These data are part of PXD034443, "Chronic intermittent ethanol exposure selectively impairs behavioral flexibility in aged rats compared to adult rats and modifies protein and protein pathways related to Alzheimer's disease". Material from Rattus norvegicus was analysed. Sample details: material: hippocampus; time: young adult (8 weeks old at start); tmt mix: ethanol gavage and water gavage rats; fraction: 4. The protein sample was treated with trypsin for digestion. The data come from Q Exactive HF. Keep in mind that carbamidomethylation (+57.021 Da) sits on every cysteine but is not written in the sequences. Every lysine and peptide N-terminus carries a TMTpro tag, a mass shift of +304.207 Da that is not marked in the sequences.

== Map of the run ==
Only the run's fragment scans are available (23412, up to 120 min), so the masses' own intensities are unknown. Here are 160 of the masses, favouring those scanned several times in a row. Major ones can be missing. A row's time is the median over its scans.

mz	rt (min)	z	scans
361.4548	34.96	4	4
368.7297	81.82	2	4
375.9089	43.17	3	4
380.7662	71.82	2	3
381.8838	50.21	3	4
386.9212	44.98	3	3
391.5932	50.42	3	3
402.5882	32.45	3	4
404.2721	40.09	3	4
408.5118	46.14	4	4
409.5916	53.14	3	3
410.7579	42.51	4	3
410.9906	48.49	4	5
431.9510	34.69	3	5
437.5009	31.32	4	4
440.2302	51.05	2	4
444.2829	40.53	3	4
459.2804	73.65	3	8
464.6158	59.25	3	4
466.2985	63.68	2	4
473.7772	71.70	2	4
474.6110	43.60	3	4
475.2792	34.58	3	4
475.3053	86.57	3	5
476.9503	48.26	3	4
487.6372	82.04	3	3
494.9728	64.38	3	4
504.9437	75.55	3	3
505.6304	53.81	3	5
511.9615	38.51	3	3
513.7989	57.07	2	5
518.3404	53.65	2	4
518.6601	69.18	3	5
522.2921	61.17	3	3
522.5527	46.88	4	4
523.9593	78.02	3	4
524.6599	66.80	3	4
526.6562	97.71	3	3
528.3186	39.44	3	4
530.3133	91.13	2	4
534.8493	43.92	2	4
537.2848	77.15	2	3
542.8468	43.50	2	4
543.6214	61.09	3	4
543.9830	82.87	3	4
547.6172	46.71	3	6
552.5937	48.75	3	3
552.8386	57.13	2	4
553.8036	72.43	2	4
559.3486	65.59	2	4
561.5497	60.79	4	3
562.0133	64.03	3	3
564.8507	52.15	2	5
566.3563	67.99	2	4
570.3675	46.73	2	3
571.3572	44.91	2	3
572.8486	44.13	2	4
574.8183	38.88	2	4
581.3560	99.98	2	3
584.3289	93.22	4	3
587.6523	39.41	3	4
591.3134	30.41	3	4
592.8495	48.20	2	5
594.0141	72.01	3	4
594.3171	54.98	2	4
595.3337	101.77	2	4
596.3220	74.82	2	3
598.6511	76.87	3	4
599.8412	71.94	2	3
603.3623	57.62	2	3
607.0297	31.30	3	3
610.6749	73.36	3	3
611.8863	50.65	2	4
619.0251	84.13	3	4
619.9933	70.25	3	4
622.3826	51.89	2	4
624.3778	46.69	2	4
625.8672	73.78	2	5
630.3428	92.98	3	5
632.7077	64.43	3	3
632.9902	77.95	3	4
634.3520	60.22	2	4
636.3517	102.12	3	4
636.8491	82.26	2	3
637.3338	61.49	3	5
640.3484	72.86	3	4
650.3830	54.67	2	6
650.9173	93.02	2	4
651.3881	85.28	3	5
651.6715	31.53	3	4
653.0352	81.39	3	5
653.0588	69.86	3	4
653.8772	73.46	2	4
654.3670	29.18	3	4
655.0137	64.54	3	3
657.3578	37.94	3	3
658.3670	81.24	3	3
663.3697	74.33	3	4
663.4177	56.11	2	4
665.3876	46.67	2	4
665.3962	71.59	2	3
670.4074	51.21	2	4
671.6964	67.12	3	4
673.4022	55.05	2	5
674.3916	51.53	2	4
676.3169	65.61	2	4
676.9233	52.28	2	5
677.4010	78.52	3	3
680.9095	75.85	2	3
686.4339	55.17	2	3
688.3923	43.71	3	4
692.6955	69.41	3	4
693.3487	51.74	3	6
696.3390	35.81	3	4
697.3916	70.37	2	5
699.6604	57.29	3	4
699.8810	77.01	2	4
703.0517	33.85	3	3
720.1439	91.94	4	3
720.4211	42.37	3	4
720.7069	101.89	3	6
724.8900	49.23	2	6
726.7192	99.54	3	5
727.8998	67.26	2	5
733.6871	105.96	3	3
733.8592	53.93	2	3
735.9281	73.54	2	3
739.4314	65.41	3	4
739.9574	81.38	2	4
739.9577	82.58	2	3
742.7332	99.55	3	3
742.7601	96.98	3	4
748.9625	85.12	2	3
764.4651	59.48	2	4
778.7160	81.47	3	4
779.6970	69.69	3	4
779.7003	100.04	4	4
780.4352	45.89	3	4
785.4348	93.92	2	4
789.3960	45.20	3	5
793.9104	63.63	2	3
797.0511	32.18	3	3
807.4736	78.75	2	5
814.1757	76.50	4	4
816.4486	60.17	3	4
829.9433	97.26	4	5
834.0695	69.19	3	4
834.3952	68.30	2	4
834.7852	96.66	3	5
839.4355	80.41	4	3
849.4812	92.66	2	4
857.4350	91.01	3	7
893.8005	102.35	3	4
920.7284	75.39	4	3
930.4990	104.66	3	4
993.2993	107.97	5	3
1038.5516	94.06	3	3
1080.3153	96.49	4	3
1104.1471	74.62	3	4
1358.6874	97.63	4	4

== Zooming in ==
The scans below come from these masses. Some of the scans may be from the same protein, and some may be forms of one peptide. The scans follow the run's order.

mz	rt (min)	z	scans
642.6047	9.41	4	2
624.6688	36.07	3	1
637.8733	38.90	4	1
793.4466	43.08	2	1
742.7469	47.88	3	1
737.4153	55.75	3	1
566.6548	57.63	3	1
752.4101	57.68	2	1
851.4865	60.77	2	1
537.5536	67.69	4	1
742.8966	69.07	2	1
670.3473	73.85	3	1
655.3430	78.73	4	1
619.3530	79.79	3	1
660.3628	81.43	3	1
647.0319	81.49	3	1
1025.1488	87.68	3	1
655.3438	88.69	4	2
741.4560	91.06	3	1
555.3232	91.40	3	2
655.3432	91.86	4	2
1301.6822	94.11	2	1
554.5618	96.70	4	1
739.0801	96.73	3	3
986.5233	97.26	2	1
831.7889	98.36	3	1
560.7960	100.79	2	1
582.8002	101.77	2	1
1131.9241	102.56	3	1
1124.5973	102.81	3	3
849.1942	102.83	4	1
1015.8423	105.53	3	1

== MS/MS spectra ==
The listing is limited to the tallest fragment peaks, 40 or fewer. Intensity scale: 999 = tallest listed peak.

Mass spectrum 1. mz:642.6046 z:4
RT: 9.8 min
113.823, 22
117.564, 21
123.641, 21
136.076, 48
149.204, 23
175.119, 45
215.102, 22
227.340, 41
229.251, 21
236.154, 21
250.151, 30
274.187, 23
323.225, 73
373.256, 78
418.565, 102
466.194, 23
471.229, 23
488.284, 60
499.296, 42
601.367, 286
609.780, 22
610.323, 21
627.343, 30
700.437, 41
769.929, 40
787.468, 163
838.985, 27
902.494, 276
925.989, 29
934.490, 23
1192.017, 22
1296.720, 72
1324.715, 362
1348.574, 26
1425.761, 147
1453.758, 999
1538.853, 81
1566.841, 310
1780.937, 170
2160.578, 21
What it could be: no peptide assigned

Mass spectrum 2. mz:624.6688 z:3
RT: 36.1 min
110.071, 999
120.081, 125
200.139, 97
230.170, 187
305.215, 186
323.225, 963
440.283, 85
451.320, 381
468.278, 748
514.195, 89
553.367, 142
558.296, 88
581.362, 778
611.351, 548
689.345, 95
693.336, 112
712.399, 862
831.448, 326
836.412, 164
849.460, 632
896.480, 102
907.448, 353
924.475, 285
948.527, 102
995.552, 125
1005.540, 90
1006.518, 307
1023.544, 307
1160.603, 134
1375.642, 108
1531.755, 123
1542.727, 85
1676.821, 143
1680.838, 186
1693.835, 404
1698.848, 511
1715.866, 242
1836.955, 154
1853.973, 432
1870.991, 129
What it could be:
1. QGESFAVHTCK, probability 99%
Protein: WD repeat domain 20 (Wdr20, A0A8I6A891)
Explained peaks: {"451.320": "y1", "611.351": "y2", "712.399": "y3", "849.460": "y4", "948.527": "y5", "924.475": "b6", "1023.544": "b7", "1160.603": "b8", "831.448": "y4-H2O", "689.345": "b4-NH3", "836.412": "b5-NH3", "907.448": "b6-NH3", "1005.540": "b7-H2O", "1006.518": "b7-NH3", "896.480": "a6", "995.552": "a7", "110.071": "H immonium", "120.081": "F immonium", "305.215": "intact tag"}

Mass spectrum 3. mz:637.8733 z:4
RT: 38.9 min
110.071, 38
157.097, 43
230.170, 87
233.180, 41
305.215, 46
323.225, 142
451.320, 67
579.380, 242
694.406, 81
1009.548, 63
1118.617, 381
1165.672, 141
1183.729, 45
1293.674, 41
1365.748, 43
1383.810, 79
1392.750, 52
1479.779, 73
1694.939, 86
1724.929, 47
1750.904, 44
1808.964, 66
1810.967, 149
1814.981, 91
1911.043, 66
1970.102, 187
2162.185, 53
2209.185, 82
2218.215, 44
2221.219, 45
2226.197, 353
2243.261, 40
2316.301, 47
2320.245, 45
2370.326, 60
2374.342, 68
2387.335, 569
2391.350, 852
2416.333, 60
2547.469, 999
What it could be:
1. KSPEN(deam)AEGKDGAK, probability 95%
Protein: High mobility group nucleosome-binding domain-containing protein 3 (Hmgn3, Q66H40)
Explained peaks: {"451.320": "y1", "579.380": "y3", "694.406": "y4", "1183.729": "y6", "1383.810": "y8", "1724.929": "y11", "1165.672": "b5", "1365.748": "b7", "1970.102": "b10", "305.215": "intact tag"}

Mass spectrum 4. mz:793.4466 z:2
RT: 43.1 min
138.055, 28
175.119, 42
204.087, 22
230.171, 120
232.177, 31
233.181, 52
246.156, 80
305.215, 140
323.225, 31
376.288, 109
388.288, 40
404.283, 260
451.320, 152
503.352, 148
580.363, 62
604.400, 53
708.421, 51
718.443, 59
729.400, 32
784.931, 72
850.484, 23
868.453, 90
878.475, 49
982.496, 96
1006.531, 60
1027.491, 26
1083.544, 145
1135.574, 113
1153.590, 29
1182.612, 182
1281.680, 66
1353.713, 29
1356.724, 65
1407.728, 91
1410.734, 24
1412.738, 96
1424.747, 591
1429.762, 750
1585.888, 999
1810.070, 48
What it could be:
1. VVTNCQEK, probability 99%
Protein: URI1, prefoldin-like chaperone (Uri1, A0ABK0M3M5)
Explained peaks: {"451.320": "y1", "580.363": "y2", "708.421": "y3", "868.453": "y4", "982.496": "y5", "1083.544": "y6", "1182.612": "y7", "404.283": "b1", "503.352": "b2", "604.400": "b3", "718.443": "b4", "878.475": "b5", "1006.531": "b6", "1135.574": "b7", "376.288": "a1", "850.484": "a5", "784.931": "parent-NH3++", "1585.888": "parent", "305.215": "intact tag"}

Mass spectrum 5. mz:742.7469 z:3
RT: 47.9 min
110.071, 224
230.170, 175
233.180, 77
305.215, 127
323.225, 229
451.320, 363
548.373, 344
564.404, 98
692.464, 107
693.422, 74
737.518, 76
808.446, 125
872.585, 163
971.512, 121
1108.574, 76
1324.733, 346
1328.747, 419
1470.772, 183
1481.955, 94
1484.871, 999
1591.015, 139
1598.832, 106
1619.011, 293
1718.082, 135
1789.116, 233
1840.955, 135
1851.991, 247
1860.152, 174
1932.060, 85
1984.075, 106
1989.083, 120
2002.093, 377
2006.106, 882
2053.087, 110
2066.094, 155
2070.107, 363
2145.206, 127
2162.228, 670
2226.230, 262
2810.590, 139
What it could be:
1. KYM(ox)EENDQLK, probability 90%
Protein: B-cell receptor-associated protein (Bcap31, A0A0G2JXK2)
Explained peaks: {"451.320": "y1", "564.404": "y2", "692.464": "y3", "737.518": "b1", "1470.772": "b7-CH4SO", "1598.832": "b8-CH4SO", "872.585": "a2", "2226.230": "parent", "305.215": "intact tag"}

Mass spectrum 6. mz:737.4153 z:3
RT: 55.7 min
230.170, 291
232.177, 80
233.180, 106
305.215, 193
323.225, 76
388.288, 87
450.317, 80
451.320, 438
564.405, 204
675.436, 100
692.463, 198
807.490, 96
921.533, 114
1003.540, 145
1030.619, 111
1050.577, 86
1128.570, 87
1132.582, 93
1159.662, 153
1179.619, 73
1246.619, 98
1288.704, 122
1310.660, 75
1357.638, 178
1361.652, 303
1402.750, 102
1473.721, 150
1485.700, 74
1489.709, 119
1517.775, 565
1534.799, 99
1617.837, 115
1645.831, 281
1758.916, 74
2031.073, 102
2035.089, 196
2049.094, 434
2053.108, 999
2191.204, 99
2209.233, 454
Against scan 5, this peptide measures about 15.99 Da lighter. The peaks in common include that scan's y1, y2 and y3.
What it could be:
1. KYMEENDQLK, probability 99%
Protein: B-cell receptor-associated protein (Bcap31, A0A0G2JXK2)
Explained peaks: {"451.320": "y1", "564.405": "y2", "692.463": "y3", "807.490": "y4", "921.533": "y5", "1050.577": "y6", "1179.619": "y7", "1310.660": "y8", "1473.721": "y9", "675.436": "y3-NH3", "305.215": "intact tag"}

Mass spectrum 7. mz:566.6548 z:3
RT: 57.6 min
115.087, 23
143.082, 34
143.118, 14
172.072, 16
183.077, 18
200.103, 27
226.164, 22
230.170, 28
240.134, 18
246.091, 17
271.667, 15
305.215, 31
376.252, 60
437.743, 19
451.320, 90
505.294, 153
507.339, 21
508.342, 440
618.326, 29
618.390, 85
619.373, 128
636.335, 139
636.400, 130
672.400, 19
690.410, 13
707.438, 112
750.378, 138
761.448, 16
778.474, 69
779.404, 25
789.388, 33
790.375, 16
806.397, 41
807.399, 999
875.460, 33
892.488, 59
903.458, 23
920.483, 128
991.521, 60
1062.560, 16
What it could be:
1. AEMNGLAAQGK, probability 99%
Protein: Fructose-bisphosphate aldolase C (Aldoc, P09117)
Explained peaks: {"451.320": "y1", "226.164": "y1++", "508.342": "y2", "636.400": "y3", "707.438": "y4", "778.474": "y5", "376.252": "b1", "505.294": "b2", "636.335": "b3", "750.378": "b4", "807.399": "b5", "920.483": "b6", "991.521": "b7", "1062.560": "b8", "618.390": "y3-H2O", "619.373": "y3-NH3", "690.410": "y4-NH3", "761.448": "y5-NH3", "618.326": "b3-H2O", "789.388": "b5-H2O", "790.375": "b5-NH3", "903.458": "b6-NH3", "779.404": "a5", "892.488": "a6", "115.087": "internal AA-CO", "143.082": "internal AA", "172.072": "internal NG", "200.103": "internal AQ", "246.091": "internal MN", "305.215": "intact tag"}

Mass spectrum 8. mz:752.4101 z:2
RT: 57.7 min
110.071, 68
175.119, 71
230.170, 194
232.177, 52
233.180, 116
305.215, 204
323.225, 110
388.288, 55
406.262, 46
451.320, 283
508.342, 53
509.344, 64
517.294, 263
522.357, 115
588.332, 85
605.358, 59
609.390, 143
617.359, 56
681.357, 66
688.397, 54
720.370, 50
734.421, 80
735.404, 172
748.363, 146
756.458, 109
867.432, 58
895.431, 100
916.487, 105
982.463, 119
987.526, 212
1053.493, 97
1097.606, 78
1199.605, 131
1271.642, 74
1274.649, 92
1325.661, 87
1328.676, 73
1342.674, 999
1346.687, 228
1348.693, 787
What it could be:
1. PDACFSAK, probability 99%
Protein: Non-selective voltage-gated ion channel VDAC1 (Vdac1, Q9Z2L0)
Explained peaks: {"451.320": "y1", "522.357": "y2", "609.390": "y3", "756.458": "y4", "916.487": "y5", "987.526": "y6", "517.294": "b2", "588.332": "b3", "748.363": "b4", "895.431": "b5", "982.463": "b6", "1053.493": "b7", "720.370": "a4", "867.432": "a5", "305.215": "intact tag"}

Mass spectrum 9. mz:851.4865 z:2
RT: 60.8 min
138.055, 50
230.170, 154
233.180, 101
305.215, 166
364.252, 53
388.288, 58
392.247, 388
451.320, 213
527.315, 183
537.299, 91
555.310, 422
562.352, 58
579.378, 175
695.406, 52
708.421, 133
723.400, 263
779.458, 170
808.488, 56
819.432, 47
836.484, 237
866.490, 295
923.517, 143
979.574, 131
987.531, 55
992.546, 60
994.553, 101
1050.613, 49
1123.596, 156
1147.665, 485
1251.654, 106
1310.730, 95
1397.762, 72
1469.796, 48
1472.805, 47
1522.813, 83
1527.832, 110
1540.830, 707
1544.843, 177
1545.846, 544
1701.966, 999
What it could be:
1. SYPALSAEQK, probability 99%
Protein: Fructose-bisphosphate aldolase C (Aldoc, P09117)
Explained peaks: {"451.320": "y1", "579.378": "y2", "708.421": "y3", "779.458": "y4", "866.490": "y5", "979.574": "y6", "1050.613": "y7", "1147.665": "y8", "1310.730": "y9", "392.247": "b1", "555.310": "b2", "723.400": "b4", "836.484": "b5", "923.517": "b6", "994.553": "b7", "1123.596": "b8", "1251.654": "b9", "562.352": "y2-NH3", "537.299": "b2-H2O", "364.252": "a1", "527.315": "a2", "695.406": "a4", "808.488": "a5", "1701.966": "parent", "305.215": "intact tag"}

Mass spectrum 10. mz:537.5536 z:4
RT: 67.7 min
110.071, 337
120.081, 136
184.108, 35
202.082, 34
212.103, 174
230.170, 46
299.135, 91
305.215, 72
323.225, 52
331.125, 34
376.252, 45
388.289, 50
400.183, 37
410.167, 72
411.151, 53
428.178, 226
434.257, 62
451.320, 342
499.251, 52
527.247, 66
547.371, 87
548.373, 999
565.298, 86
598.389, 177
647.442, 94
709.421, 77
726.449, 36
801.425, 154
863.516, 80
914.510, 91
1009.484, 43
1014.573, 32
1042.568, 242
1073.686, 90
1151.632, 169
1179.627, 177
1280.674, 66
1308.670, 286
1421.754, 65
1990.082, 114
What it could be:
1. EMVHLQHELQFK, probability 99%
Protein: WW and C2 domain containing 1 (Wwc1, A0ABK0L144)
Explained peaks: {"451.320": "y1", "598.389": "y2", "726.449": "y3", "434.257": "b1", "565.298": "b2", "801.425": "b4", "914.510": "b5", "1042.568": "b6", "1179.627": "b7", "1308.670": "b8", "1421.754": "b9", "709.421": "y3-NH3", "1014.573": "a6", "1151.632": "a7", "1280.674": "a8", "110.071": "H immonium", "120.081": "F immonium", "305.215": "intact tag"}

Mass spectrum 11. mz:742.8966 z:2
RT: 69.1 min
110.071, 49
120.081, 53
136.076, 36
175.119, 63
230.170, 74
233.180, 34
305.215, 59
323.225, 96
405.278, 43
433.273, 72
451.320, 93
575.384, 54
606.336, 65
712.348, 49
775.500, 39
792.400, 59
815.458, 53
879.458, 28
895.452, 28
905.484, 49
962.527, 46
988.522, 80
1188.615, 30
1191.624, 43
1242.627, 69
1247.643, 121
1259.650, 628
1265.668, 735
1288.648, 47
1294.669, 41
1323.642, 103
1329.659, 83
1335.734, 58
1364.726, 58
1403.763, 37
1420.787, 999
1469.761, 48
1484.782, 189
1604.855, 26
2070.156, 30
What it could be:
1. QM(ox)IGEFLGNR, probability 90%
Protein: IQ motif and Sec7 domain ArfGEF 2 (Iqsec2, A0A8I6GKX8)
Explained peaks: {"175.119": "y1", "606.336": "y5", "792.400": "y7", "905.484": "y8", "433.273": "b1", "879.458": "b5", "988.522": "y9-CH4SO", "815.458": "b5-CH4SO", "962.527": "b6-CH4SO", "405.278": "a1", "1484.782": "parent", "120.081": "F immonium", "305.215": "intact tag"}

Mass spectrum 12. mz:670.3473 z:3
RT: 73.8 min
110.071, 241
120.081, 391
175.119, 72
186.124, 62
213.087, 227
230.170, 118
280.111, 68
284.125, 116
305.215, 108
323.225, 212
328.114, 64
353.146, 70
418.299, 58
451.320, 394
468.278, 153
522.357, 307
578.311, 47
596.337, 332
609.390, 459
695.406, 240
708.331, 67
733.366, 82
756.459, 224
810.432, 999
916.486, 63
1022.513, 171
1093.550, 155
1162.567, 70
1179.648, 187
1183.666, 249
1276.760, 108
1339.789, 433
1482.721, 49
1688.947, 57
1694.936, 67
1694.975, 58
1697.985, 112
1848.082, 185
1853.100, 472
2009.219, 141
Compared with scan 8, the neutral mass is about 505.21 Da heavier. Shared peaks include scan 8's y1, y2, y3, y4 and y5. Moved by the same mass: that scan's b2 to 1022.513 (b6 here), b3 to 1093.550 (b7 here).
What it could be:
1. YQVDPDACFSAK, probability 99%
Protein: Non-selective voltage-gated ion channel VDAC1 (Vdac1, Q9Z2L0)
Explained peaks: {"451.320": "y1", "522.357": "y2", "609.390": "y3", "756.459": "y4", "916.486": "y5", "468.278": "b1", "596.337": "b2", "695.406": "b3", "810.432": "b4", "1022.513": "b6", "1093.550": "b7", "213.087": "internal DP", "284.125": "internal PDA", "328.114": "internal DPD", "120.081": "F immonium", "305.215": "intact tag"}

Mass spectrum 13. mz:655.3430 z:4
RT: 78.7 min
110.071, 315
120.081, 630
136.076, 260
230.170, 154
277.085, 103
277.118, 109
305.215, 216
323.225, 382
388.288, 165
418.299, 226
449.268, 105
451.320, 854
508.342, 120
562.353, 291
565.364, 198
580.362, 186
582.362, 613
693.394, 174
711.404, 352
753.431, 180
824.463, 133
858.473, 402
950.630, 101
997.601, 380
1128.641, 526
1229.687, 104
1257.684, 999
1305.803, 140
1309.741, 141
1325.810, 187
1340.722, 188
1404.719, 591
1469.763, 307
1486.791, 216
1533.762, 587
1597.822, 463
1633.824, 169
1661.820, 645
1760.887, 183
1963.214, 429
What it could be:
1. KMEMEM(ox)EQVFEMK, probability 95%
Protein: Septin-7 (Septin7, Q9WVC0)
Explained peaks: {"451.320": "y1", "582.362": "y2", "711.404": "y3", "858.473": "y4", "997.601": "b3", "1128.641": "b4", "1257.684": "b5", "1404.719": "b6", "1533.762": "b7", "1661.820": "b8", "1760.887": "b9", "693.394": "y3-H2O", "1340.722": "b6-CH4SO", "1469.763": "b7-CH4SO", "1597.822": "b8-CH4SO", "1229.687": "a5", "1633.824": "a8", "277.085": "internal EM(ox)", "277.118": "internal FE", "120.081": "F immonium", "305.215": "intact tag"}

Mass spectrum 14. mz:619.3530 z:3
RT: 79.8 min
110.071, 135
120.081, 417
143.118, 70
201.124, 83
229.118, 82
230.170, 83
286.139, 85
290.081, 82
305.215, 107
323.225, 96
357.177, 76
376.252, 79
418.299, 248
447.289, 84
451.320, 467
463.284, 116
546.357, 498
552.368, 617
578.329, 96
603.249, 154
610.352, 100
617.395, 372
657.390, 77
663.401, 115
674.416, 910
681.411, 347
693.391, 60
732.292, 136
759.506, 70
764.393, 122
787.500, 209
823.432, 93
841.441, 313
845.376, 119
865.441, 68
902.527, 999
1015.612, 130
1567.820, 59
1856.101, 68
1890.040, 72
What it could be:
1. LQAGIDLCETK, probability 99%
Protein: Isoaspartyl peptidase/L-asparaginase (Asrgl1, Q8VI04)
Explained peaks: {"451.320": "y1", "552.368": "y2", "681.411": "y3", "841.441": "y4", "418.299": "b1", "546.357": "b2", "617.395": "b3", "674.416": "b4", "787.500": "b5", "902.527": "b6", "1015.612": "b7", "663.401": "y3-H2O", "823.432": "y4-H2O", "657.390": "b4-NH3", "759.506": "a5", "201.124": "internal ID-CO", "229.118": "internal ID", "286.139": "internal GID", "290.081": "internal CE", "357.177": "internal AGID", "305.215": "intact tag"}

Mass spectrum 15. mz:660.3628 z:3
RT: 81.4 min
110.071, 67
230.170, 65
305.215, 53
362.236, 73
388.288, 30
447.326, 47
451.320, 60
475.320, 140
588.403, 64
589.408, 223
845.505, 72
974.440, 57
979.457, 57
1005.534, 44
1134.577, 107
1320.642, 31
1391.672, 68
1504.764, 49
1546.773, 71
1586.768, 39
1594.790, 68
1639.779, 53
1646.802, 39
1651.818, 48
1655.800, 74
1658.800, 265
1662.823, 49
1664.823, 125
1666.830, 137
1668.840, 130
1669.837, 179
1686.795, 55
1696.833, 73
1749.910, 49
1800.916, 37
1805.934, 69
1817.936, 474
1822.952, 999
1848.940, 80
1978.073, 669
What it could be: unknown

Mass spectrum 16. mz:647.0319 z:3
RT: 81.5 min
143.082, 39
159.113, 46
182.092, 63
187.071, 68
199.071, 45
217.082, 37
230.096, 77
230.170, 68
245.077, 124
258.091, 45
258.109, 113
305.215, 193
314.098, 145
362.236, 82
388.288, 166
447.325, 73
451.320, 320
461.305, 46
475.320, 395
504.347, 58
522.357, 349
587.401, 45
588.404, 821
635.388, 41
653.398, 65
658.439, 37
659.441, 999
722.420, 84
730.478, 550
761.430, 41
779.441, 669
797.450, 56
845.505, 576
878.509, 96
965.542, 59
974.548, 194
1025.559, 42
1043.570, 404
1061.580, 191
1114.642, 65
What it could be:
1. GILAADESVGS(-h2o)MAK, probability 90%
Protein: Fructose-bisphosphate aldolase C (Aldoc, P09117)
Explained peaks: {"451.320": "y1", "522.357": "y2", "653.398": "y3", "722.420": "y4", "779.441": "y5", "878.509": "y6", "965.542": "y7", "362.236": "b1", "475.320": "b2", "588.404": "b3", "659.441": "b4", "730.478": "b5", "845.505": "b6", "974.548": "b7", "1061.580": "b8", "504.347": "y2-H2O", "635.388": "y3-H2O", "761.430": "y5-H2O", "1043.570": "b8-H2O", "447.325": "a2", "143.082": "internal AA", "187.071": "internal AD", "199.071": "internal ES-H2O", "217.082": "internal ES", "245.077": "internal DE", "258.091": "internal GS(-h2o)M", "258.109": "internal AAD", "305.215": "intact tag"}

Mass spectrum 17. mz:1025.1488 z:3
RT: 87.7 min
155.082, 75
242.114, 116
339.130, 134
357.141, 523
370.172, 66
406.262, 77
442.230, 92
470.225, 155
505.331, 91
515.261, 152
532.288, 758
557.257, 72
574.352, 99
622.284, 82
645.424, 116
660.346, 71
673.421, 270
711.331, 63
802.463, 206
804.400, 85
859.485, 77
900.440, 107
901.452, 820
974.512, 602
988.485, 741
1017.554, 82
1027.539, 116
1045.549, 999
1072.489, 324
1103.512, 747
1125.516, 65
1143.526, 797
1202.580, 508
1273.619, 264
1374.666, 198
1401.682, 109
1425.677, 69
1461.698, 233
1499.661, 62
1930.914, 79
What it could be:
1. TVS(ph)VEGDAPGSDLSTAVDSPGSQPPYR, probability 98%
Protein: IQ motif and Sec7 domain ArfGEF 2 (Iqsec2, A0A8I6GKX8)
Explained peaks: {"532.288": "y4", "660.346": "y5", "804.400": "y7", "901.452": "y8", "988.485": "y9", "1103.512": "y10", "1202.580": "y11", "1273.619": "y12", "1374.666": "y13", "1461.698": "y14", "1930.914": "y19", "406.262": "b1", "505.331": "b2", "900.440": "b5", "1072.489": "b7", "1143.526": "b8", "1499.661": "b12", "515.261": "y4-NH3", "442.230": "y8-H2O++", "574.352": "b3-H3PO4", "673.421": "b4-H3PO4", "802.463": "b5-H3PO4", "859.485": "b6-H3PO4", "974.512": "b7-H3PO4", "1045.549": "b8-H3PO4", "1125.516": "b8-H2O", "1401.682": "b12-H3PO4", "155.082": "internal PG", "242.114": "internal PGS", "357.141": "internal PGSD", "370.172": "internal PGSQ", "470.225": "internal PGSDL", "557.257": "internal PGSDLS"}

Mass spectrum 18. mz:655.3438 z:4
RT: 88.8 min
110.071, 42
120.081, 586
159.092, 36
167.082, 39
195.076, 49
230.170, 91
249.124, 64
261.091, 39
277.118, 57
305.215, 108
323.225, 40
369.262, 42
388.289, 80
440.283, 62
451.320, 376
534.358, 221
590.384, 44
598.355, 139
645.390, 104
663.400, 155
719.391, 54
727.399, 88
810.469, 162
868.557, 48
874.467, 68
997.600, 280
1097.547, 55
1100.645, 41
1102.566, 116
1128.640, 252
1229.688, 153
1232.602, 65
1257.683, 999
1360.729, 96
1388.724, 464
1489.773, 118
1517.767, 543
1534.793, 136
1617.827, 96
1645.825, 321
Same precursor as scan 13, but 10 min later. A modification may sit on another residue here, which would move the fragments between the two sites. Recurring here: that scan's b3, b4, b5 and y1.
What it could be:
1. KMEMEMEQVFEM(ox)K, probability 99%
Protein: Septin-7 (Septin7, Q9WVC0)
Explained peaks: {"451.320": "y1", "598.355": "y2", "727.399": "y3", "874.467": "y4", "369.262": "b1++", "868.557": "b2", "997.600": "b3", "1128.640": "b4", "1257.683": "b5", "1388.724": "b6", "1517.767": "b7", "1645.825": "b8", "534.358": "y2-CH4SO", "663.400": "y3-CH4SO", "810.469": "y4-CH4SO", "1100.645": "a4", "1229.688": "a5", "1360.729": "a6", "1489.773": "a7", "1617.827": "a8", "249.124": "internal FE-CO", "261.091": "internal ME", "277.118": "internal FE", "120.081": "F immonium", "305.215": "intact tag"}

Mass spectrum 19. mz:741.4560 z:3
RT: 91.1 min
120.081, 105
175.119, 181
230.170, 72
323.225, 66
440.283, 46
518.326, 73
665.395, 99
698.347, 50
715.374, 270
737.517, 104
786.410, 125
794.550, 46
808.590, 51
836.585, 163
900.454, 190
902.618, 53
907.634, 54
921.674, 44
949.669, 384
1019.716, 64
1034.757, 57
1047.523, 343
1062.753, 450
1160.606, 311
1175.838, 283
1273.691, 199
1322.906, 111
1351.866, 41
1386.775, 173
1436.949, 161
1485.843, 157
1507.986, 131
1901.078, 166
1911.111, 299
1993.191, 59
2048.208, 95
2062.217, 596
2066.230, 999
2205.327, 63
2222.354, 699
What it could be:
1. KVLIIFNAPSLQDR, probability 99%
Protein: IQ motif and Sec7 domain ArfGEF 2 (Iqsec2, A0A8I6GKX8)
Explained peaks: {"175.119": "y1", "715.374": "y6", "786.410": "y7", "900.454": "y8", "1047.523": "y9", "1160.606": "y10", "1273.691": "y11", "1386.775": "y12", "1485.843": "y13", "737.517": "b1", "836.585": "b2", "949.669": "b3", "1062.753": "b4", "1175.838": "b5", "1322.906": "b6", "1436.949": "b7", "1507.986": "b8", "698.347": "y6-NH3", "808.590": "a2", "921.674": "a3", "1034.757": "a4", "2222.354": "parent", "120.081": "F immonium"}

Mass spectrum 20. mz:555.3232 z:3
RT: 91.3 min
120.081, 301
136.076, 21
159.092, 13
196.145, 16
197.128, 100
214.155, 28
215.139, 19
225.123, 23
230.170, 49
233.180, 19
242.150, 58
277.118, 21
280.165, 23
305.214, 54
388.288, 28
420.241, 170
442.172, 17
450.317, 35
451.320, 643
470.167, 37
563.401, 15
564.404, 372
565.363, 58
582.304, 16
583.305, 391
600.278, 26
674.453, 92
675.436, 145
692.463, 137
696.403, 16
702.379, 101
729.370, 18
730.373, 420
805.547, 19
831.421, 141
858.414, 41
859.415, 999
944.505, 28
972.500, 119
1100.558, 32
What it could be:
1. DYFEIQIK, probability 99%
Protein: E3 ubiquitin-protein ligase RNF14 (Rnf14, A6J3G1)
Explained peaks: {"451.320": "y1", "564.404": "y2", "692.463": "y3", "805.547": "y4", "420.241": "b1", "583.305": "b2", "730.373": "b3", "859.415": "b4", "972.500": "b5", "1100.558": "b6", "674.453": "y3-H2O", "675.436": "y3-NH3", "702.379": "a3", "831.421": "a4", "944.505": "a5", "214.155": "internal IQ-CO", "242.150": "internal IQ", "277.118": "internal FE", "120.081": "F immonium", "136.076": "Y immonium", "305.214": "intact tag"}

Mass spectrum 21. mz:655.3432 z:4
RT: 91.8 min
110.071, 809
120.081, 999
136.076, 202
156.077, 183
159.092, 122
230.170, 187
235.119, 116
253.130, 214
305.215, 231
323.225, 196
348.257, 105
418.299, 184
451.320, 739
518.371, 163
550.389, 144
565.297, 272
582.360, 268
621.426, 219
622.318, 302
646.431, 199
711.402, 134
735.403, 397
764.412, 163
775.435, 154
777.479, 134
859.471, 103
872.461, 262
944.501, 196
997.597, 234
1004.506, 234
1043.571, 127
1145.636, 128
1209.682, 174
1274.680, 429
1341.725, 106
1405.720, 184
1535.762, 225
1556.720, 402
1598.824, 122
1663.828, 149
What it could be:
1. KMEM(ox)EMEQVFEMK, probability 50%
2. KMEMEM(ox)EQVFEMK, probability 35%
Protein: Septin-7 (Septin7, Q9WVC0)
Explained peaks (top candidate): {"451.320": "y1", "582.360": "y2", "711.402": "y3", "997.597": "b3", "1209.682": "b5-CH4SO", "120.081": "F immonium", "305.215": "intact tag"}

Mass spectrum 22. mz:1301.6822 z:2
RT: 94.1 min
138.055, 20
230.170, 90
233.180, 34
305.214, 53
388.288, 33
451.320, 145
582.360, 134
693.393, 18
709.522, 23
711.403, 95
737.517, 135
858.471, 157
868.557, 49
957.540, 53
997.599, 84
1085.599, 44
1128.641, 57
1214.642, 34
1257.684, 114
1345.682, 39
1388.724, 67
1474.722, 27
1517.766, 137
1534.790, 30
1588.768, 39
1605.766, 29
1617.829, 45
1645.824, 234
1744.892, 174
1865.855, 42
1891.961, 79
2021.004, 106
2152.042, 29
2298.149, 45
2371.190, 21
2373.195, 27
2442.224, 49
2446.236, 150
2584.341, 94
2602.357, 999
Compared with scan 13, this peptide measures about 15.99 Da lighter. Recurring here: that scan's b3, b4, b5, y1, y2, y3 and y4. Moved by the same mass: scan 13's b6 to 1388.724, b7 to 1517.766, b8 to 1645.824, b9 to 1744.892.
What it could be:
1. KMEMEMEQVFEMK, probability 99%
Protein: Septin-7 (Septin7, Q9WVC0)
Explained peaks: {"451.320": "y1", "582.360": "y2", "711.403": "y3", "858.471": "y4", "957.540": "y5", "1085.599": "y6", "1214.642": "y7", "1345.682": "y8", "1474.722": "y9", "1605.766": "y10", "1865.855": "y12", "737.517": "b1", "868.557": "b2", "997.599": "b3", "1128.641": "b4", "1257.684": "b5", "1388.724": "b6", "1517.766": "b7", "1645.824": "b8", "1744.892": "b9", "1891.961": "b10", "2021.004": "b11", "2152.042": "b12", "693.393": "y3-H2O", "709.522": "a1", "1617.829": "a8", "2602.357": "parent", "305.214": "intact tag"}

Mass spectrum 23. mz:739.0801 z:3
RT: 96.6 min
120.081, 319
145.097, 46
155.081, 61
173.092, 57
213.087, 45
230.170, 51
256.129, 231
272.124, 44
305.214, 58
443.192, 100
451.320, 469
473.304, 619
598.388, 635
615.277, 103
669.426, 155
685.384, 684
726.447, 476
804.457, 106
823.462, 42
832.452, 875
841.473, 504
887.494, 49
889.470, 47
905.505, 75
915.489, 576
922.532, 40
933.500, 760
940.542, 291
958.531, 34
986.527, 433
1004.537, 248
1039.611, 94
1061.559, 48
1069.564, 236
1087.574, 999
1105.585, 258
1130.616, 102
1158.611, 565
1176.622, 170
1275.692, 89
What it could be:
1. PAPDFTATAVVDGAFK, probability 99%
Protein: Peroxiredoxin-2 (rCG_51106, A6IY45)
Explained peaks: {"451.320": "y1", "598.388": "y2", "669.426": "y3", "726.447": "y4", "841.473": "y5", "940.542": "y6", "1039.611": "y7", "473.304": "b2", "685.384": "b4", "832.452": "b5", "933.500": "b6", "1004.537": "b7", "1105.585": "b8", "1176.622": "b9", "1275.692": "b10", "823.462": "y5-H2O", "922.532": "y6-H2O", "915.489": "b6-H2O", "986.527": "b7-H2O", "1087.574": "b8-H2O", "1158.611": "b9-H2O", "804.457": "a5", "905.505": "a6", "145.097": "internal TA-CO", "155.081": "internal TA-H2O", "173.092": "internal TA", "213.087": "internal PD", "272.124": "internal VDG", "120.081": "F immonium", "305.214": "intact tag"}

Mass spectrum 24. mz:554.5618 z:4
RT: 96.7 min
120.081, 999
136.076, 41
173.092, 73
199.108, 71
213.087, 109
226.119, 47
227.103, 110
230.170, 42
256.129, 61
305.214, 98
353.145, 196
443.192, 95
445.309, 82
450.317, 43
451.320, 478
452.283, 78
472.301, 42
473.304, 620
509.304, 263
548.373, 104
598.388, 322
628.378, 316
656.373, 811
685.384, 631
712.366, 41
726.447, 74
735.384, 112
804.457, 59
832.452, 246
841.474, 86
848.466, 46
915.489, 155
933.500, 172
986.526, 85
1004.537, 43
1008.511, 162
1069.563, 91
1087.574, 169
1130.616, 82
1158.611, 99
The same neutral mass as scan 23, at another charge and at about the same time. The peaks in common include scan 23's b4, b5, b6, b7, y1, y2, y4 and y5.
What it could be:
1. PAPDFTATAVVDGAFK, probability 99%
Protein: Peroxiredoxin-2 (rCG_51106, A6IY45)
Explained peaks: {"451.320": "y1", "598.388": "y2", "726.447": "y4", "841.474": "y5", "473.304": "b2", "685.384": "b4", "832.452": "b5", "933.500": "b6", "1004.537": "b7", "915.489": "b6-H2O", "986.526": "b7-H2O", "1087.574": "b8-H2O", "1158.611": "b9-H2O", "445.309": "a2", "804.457": "a5", "173.092": "internal TA", "213.087": "internal PD", "120.081": "F immonium", "305.214": "intact tag"}

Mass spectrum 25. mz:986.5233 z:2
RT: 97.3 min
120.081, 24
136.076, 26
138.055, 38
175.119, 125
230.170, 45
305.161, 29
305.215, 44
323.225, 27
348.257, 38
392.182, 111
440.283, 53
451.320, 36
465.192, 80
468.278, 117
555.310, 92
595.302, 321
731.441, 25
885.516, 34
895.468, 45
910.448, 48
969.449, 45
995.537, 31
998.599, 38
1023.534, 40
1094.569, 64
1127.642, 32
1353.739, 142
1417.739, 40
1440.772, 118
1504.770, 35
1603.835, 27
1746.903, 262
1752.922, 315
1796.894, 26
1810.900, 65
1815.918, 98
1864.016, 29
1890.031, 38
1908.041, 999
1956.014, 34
What it could be:
1. YSPEEIAM(ox)ATVTALR, probability 99%
Protein: Fructose-bisphosphate aldolase C (Aldoc, P09117)
Explained peaks: {"175.119": "y1", "731.441": "y7", "1417.739": "y13", "1504.770": "y14", "468.278": "b1", "555.310": "b2", "910.448": "b5", "1023.534": "b6", "1094.569": "b7", "885.516": "y9-CH4SO", "998.599": "y10-CH4SO", "1127.642": "y11-CH4SO", "1353.739": "y13-CH4SO", "1440.772": "y14-CH4SO", "440.283": "a1", "995.537": "a6", "136.076": "Y immonium", "305.215": "intact tag"}

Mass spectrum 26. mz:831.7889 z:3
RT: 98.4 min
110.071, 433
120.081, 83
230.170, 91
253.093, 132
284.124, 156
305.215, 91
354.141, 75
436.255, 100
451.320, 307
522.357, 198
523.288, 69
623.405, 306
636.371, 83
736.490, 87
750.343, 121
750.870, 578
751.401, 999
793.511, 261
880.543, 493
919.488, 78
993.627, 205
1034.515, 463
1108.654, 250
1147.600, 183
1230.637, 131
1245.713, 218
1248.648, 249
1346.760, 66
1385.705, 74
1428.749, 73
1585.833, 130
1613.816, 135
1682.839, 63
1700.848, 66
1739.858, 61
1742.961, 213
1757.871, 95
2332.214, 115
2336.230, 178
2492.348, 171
What it could be:
1. MSLDPADLTHDISGLTAK, probability 99%
Protein: Neudesin (Nenf, Q6IUR5)
Explained peaks: {"451.320": "y1", "522.357": "y2", "623.405": "y3", "736.490": "y4", "793.511": "y5", "880.543": "y6", "993.627": "y7", "1108.654": "y8", "1245.713": "y9", "1346.760": "y10", "1742.961": "y14", "436.255": "b1", "523.288": "b2", "636.371": "b3", "751.401": "b4", "919.488": "b6", "1034.515": "b7", "1147.600": "b8", "1248.648": "b9", "1385.705": "b10", "750.870": "b11++", "1613.816": "b12", "1700.848": "b13", "1757.871": "b14", "1230.637": "b9-H2O", "1682.839": "b13-H2O", "1739.858": "b14-H2O", "1585.833": "a12", "253.093": "internal HD", "284.124": "internal DPA", "354.141": "internal THD", "110.071": "H immonium", "305.215": "intact tag"}

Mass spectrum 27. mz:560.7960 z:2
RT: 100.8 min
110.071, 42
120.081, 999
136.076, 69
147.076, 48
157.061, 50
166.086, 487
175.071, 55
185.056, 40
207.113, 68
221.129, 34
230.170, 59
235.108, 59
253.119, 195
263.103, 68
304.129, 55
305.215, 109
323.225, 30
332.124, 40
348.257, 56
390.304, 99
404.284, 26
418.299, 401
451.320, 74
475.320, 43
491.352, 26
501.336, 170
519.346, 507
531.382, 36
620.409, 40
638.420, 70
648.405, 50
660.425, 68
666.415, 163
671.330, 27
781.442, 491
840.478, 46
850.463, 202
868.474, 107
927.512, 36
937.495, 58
What it could be:
1. LTFDSSF, probability 99%
Protein: Non-selective voltage-gated ion channel VDAC1 (Vdac1, Q9Z2L0)
Explained peaks: {"166.086": "y1", "253.119": "y2", "418.299": "b1", "519.346": "b2", "666.415": "b3", "781.442": "b4", "868.474": "b5", "235.108": "y2-H2O", "501.336": "b2-H2O", "648.405": "b3-H2O", "850.463": "b5-H2O", "937.495": "b6-H2O", "390.304": "a1", "491.352": "a2", "638.420": "a3", "840.478": "a5", "147.076": "internal SS-CO", "157.061": "internal SS-H2O", "175.071": "internal SS", "263.103": "internal FD", "120.081": "F immonium", "305.215": "intact tag"}

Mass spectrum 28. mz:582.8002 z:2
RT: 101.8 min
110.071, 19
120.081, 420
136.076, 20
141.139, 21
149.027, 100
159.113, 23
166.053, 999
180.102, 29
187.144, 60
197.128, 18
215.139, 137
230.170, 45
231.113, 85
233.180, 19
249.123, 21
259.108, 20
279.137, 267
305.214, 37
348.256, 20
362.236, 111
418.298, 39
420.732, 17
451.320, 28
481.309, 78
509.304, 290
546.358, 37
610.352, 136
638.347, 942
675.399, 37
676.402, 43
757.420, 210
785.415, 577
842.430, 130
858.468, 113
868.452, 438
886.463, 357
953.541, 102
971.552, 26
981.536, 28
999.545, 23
What it could be:
1. GFEFTLM(ox), probability 99%
Protein: Septin-7 (Septin7, Q9WVC0) (or a close relative)
Explained peaks: {"166.053": "y1", "279.137": "y2", "362.236": "b1", "509.304": "b2", "638.347": "b3", "785.415": "b4", "886.463": "b5", "999.545": "b6", "215.139": "y2-CH4SO", "868.452": "b5-H2O", "981.536": "b6-H2O", "481.309": "a2", "610.352": "a3", "757.420": "a4", "858.468": "a5", "971.552": "a6", "231.113": "internal FT-H2O", "249.123": "internal FT", "120.081": "F immonium", "305.214": "intact tag"}

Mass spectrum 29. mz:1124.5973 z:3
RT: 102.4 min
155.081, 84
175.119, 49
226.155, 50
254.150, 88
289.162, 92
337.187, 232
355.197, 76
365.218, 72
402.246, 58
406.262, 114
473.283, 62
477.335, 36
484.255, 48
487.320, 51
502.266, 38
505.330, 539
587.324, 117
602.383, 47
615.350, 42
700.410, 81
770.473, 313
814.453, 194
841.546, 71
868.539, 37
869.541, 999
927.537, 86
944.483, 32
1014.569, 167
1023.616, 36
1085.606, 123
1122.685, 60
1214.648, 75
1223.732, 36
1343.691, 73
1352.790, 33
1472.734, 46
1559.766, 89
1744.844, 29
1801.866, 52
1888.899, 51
What it could be:
1. TVPPAVPGVTFLSGGQSEEEASLNLNAINR, probability 99%
Protein: Fructose-bisphosphate aldolase C (Aldoc, P09117)
Explained peaks: {"175.119": "y1", "289.162": "y2", "402.246": "y3", "473.283": "y4", "587.324": "y5", "700.410": "y6", "814.453": "y7", "927.537": "y8", "1014.569": "y9", "1085.606": "y10", "1214.648": "y11", "1343.691": "y12", "1472.734": "y13", "1559.766": "y14", "1744.844": "y16", "1801.866": "y17", "1888.899": "y18", "406.262": "b1", "505.330": "b2", "602.383": "b3", "770.473": "b5", "869.541": "b6", "1023.616": "b8", "1122.685": "b9", "1223.732": "b10", "487.320": "b2-H2O", "1352.790": "b11-H2O", "477.335": "a2", "841.546": "a6", "155.081": "internal PG", "254.150": "internal VPG", "355.197": "internal PGVT", "365.218": "internal VPPA", "502.266": "internal PGVTF", "615.350": "internal PGVTFL"}

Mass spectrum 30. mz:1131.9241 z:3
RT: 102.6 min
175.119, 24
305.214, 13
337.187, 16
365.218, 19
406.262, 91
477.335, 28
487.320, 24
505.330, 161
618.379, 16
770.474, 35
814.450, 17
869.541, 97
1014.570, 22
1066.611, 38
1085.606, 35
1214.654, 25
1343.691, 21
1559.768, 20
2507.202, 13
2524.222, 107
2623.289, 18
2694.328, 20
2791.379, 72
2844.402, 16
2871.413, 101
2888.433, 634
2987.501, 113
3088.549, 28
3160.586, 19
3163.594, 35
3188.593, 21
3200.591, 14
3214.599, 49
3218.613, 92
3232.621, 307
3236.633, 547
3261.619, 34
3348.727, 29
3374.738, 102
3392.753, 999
What it could be:
1. TVPPAVPGVTFLSGGQSEEEASLNLNAINR with a sodium ion in place of a proton (+21.982 Da) (unlocalised), probability 40%
Protein: Fructose-bisphosphate aldolase C (Aldoc, P09117), if the peptide is right
Explained peaks: {"175.119": "y1", "814.450": "y7", "1014.570": "y9", "1085.606": "y10", "1214.654": "y11", "1343.691": "y12", "406.262": "b1", "505.330": "b2", "770.474": "b5", "869.541": "b6", "2507.202": "y24-H2O", "2871.413": "y28-H2O", "487.320": "b2-H2O", "477.335": "a2", "305.214": "intact tag"}

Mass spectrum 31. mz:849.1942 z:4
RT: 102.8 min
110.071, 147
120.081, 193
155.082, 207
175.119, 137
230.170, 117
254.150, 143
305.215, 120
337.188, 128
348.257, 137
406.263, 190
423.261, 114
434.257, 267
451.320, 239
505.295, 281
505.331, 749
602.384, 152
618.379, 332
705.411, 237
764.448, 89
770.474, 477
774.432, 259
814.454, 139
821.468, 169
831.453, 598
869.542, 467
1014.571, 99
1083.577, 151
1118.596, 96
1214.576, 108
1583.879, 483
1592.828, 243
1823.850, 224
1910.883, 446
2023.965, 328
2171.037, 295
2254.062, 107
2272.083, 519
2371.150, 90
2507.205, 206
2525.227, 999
Against scan 29, this peptide measures about 21.98 Da heavier. Recurring here: scan 29's b1, b2, b3, b5, b6, y1, y7 and y9. Shifted by that mass: that scan's y17 to 1823.850, y18 to 1910.883.
What it could be:
1. TVPPAVPGVTFLSGGQSEEEASLNLNAINR plus a sodium ion in place of a proton (+21.982 Da), site not determined, probability 90%
Protein: Fructose-bisphosphate aldolase C (Aldoc, P09117)
Explained peaks: {"175.119": "y1", "814.454": "y7", "1014.571": "y9", "1823.850": "y17", "1910.883": "y18", "2023.965": "y19", "2171.037": "y20", "2272.083": "y21", "2371.150": "y22", "2525.227": "y24", "406.263": "b1", "505.331": "b2", "602.384": "b3", "770.474": "b5", "869.542": "b6", "2254.062": "y21-H2O", "2507.205": "y24-H2O", "155.082": "internal PG", "254.150": "internal VPG", "120.081": "F immonium", "305.215": "intact tag"}

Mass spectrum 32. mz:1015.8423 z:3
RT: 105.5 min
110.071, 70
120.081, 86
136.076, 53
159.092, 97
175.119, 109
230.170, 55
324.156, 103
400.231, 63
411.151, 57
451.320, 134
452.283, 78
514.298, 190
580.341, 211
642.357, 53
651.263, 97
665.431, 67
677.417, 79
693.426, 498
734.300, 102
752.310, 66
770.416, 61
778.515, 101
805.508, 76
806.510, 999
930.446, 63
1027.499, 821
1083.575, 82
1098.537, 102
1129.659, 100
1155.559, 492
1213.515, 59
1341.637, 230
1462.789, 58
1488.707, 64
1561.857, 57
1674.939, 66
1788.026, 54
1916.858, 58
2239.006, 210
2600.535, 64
What it could be:
1. FQLLPPEPDDTFWGAPCQQPLER, probability 99%
Protein: Transmembrane protein 198 (Tmem198, A6JW38)
Explained peaks: {"175.119": "y1", "514.298": "y4", "642.357": "y5", "770.416": "y6", "930.446": "y7", "1027.499": "y8", "1098.537": "y9", "1155.559": "y10", "1341.637": "y11", "1488.707": "y12", "1916.858": "y16", "452.283": "b1", "580.341": "b2", "693.426": "b3", "806.510": "b4", "1129.659": "b7", "665.431": "a3", "778.515": "a4", "324.156": "internal PPE", "651.263": "internal PPEPDD", "120.081": "F immonium", "159.092": "W immonium"}

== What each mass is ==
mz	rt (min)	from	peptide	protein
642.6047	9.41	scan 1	unknown	-
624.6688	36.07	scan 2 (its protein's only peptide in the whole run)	QGESFAVHTCK	Wdr20 (rests on one peptide)
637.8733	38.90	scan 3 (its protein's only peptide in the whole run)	KSPEN(deam)AEGKDGAK	Hmgn3 (rests on one peptide)
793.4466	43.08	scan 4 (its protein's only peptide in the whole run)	VVTNCQEK	Uri1 (rests on one peptide)
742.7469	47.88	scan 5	KYM(ox)EENDQLK	Bcap31
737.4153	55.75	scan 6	KYMEENDQLK	Bcap31
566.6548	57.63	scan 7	AEMNGLAAQGK	Aldoc
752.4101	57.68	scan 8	PDACFSAK	Vdac1
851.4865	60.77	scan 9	SYPALSAEQK	Aldoc
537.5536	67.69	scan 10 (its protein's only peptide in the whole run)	EMVHLQHELQFK	Wwc1 (rests on one peptide)
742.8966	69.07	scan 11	QM(ox)IGEFLGNR	Iqsec2
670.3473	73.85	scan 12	YQVDPDACFSAK	Vdac1
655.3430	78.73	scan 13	KMEMEM(ox)EQVFEMK	Septin7
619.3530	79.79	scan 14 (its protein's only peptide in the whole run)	LQAGIDLCETK	Asrgl1 (rests on one peptide)
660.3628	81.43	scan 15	unknown	-
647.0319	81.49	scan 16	GILAADESVGS(-h2o)MAK	Aldoc
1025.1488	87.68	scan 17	TVS(ph)VEGDAPGSDLSTAVDSPGSQPPYR	Iqsec2
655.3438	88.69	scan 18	KMEMEMEQVFEM(ox)K	Septin7
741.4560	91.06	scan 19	KVLIIFNAPSLQDR	Iqsec2
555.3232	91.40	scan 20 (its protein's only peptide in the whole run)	DYFEIQIK	Rnf14 (rests on one peptide)
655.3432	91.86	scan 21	KMEM(ox)EMEQVFEMK (site uncertain)	Septin7
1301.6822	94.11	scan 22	KMEMEMEQVFEMK	Septin7
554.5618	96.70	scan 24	PAPDFTATAVVDGAFK	Peroxiredoxin-2 (A6IY45)
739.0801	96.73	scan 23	PAPDFTATAVVDGAFK	Peroxiredoxin-2 (A6IY45)
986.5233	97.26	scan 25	YSPEEIAM(ox)ATVTALR	Aldoc
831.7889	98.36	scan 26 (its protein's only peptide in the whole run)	MSLDPADLTHDISGLTAK	Nenf (rests on one peptide)
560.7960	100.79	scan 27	LTFDSSF	Vdac1
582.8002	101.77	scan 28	GFEFTLM(ox)	Septin7 (or a close relative)
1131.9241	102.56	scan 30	TVPPAVPGVTFLSGGQSEEEASLNLNAINR with a sodium ion in place of a proton (+21.982 Da) (unlocalised) (only a guess)	Aldoc, if the peptide is right
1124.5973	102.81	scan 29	TVPPAVPGVTFLSGGQSEEEASLNLNAINR	Aldoc
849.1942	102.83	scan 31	TVPPAVPGVTFLSGGQSEEEASLNLNAINR + a sodium ion in place of a proton (+21.982 Da) (site open)	Aldoc
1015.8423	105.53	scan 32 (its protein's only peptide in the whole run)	FQLLPPEPDDTFWGAPCQQPLER	Tmem198 (rests on one peptide)

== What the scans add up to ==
- Scans 7, 9, 16, 25, 29 and 31: 5 peptides of Fructose-bisphosphate aldolase C (Aldoc, P09117). These scans cover residues 4-13, 29-42, 244-258, 260-289 and 332-342 of its 363 residues. Scan 30 may belong here too.
- Scans 8, 12 and 27: 3 peptides of Non-selective voltage-gated ion channel VDAC1 (Vdac1, Q9Z2L0). These scans cover residues 97-103 and 225-236 of its 283 residues.
- Scans 11, 17 and 19: 3 peptides of IQ motif and Sec7 domain ArfGEF 2 (Iqsec2, A0A8I6GKX8). These scans cover residues 244-270, 801-810 and 1056-1069 of its 1488 residues.
- Scans 13, 18, 21, 22 and 28: 2 peptides of Septin-7 (Septin7, Q9WVC0). These scans cover residues 47-53 and 351-363 of its 436 residues. 1 of the peptides could also come from a close relative.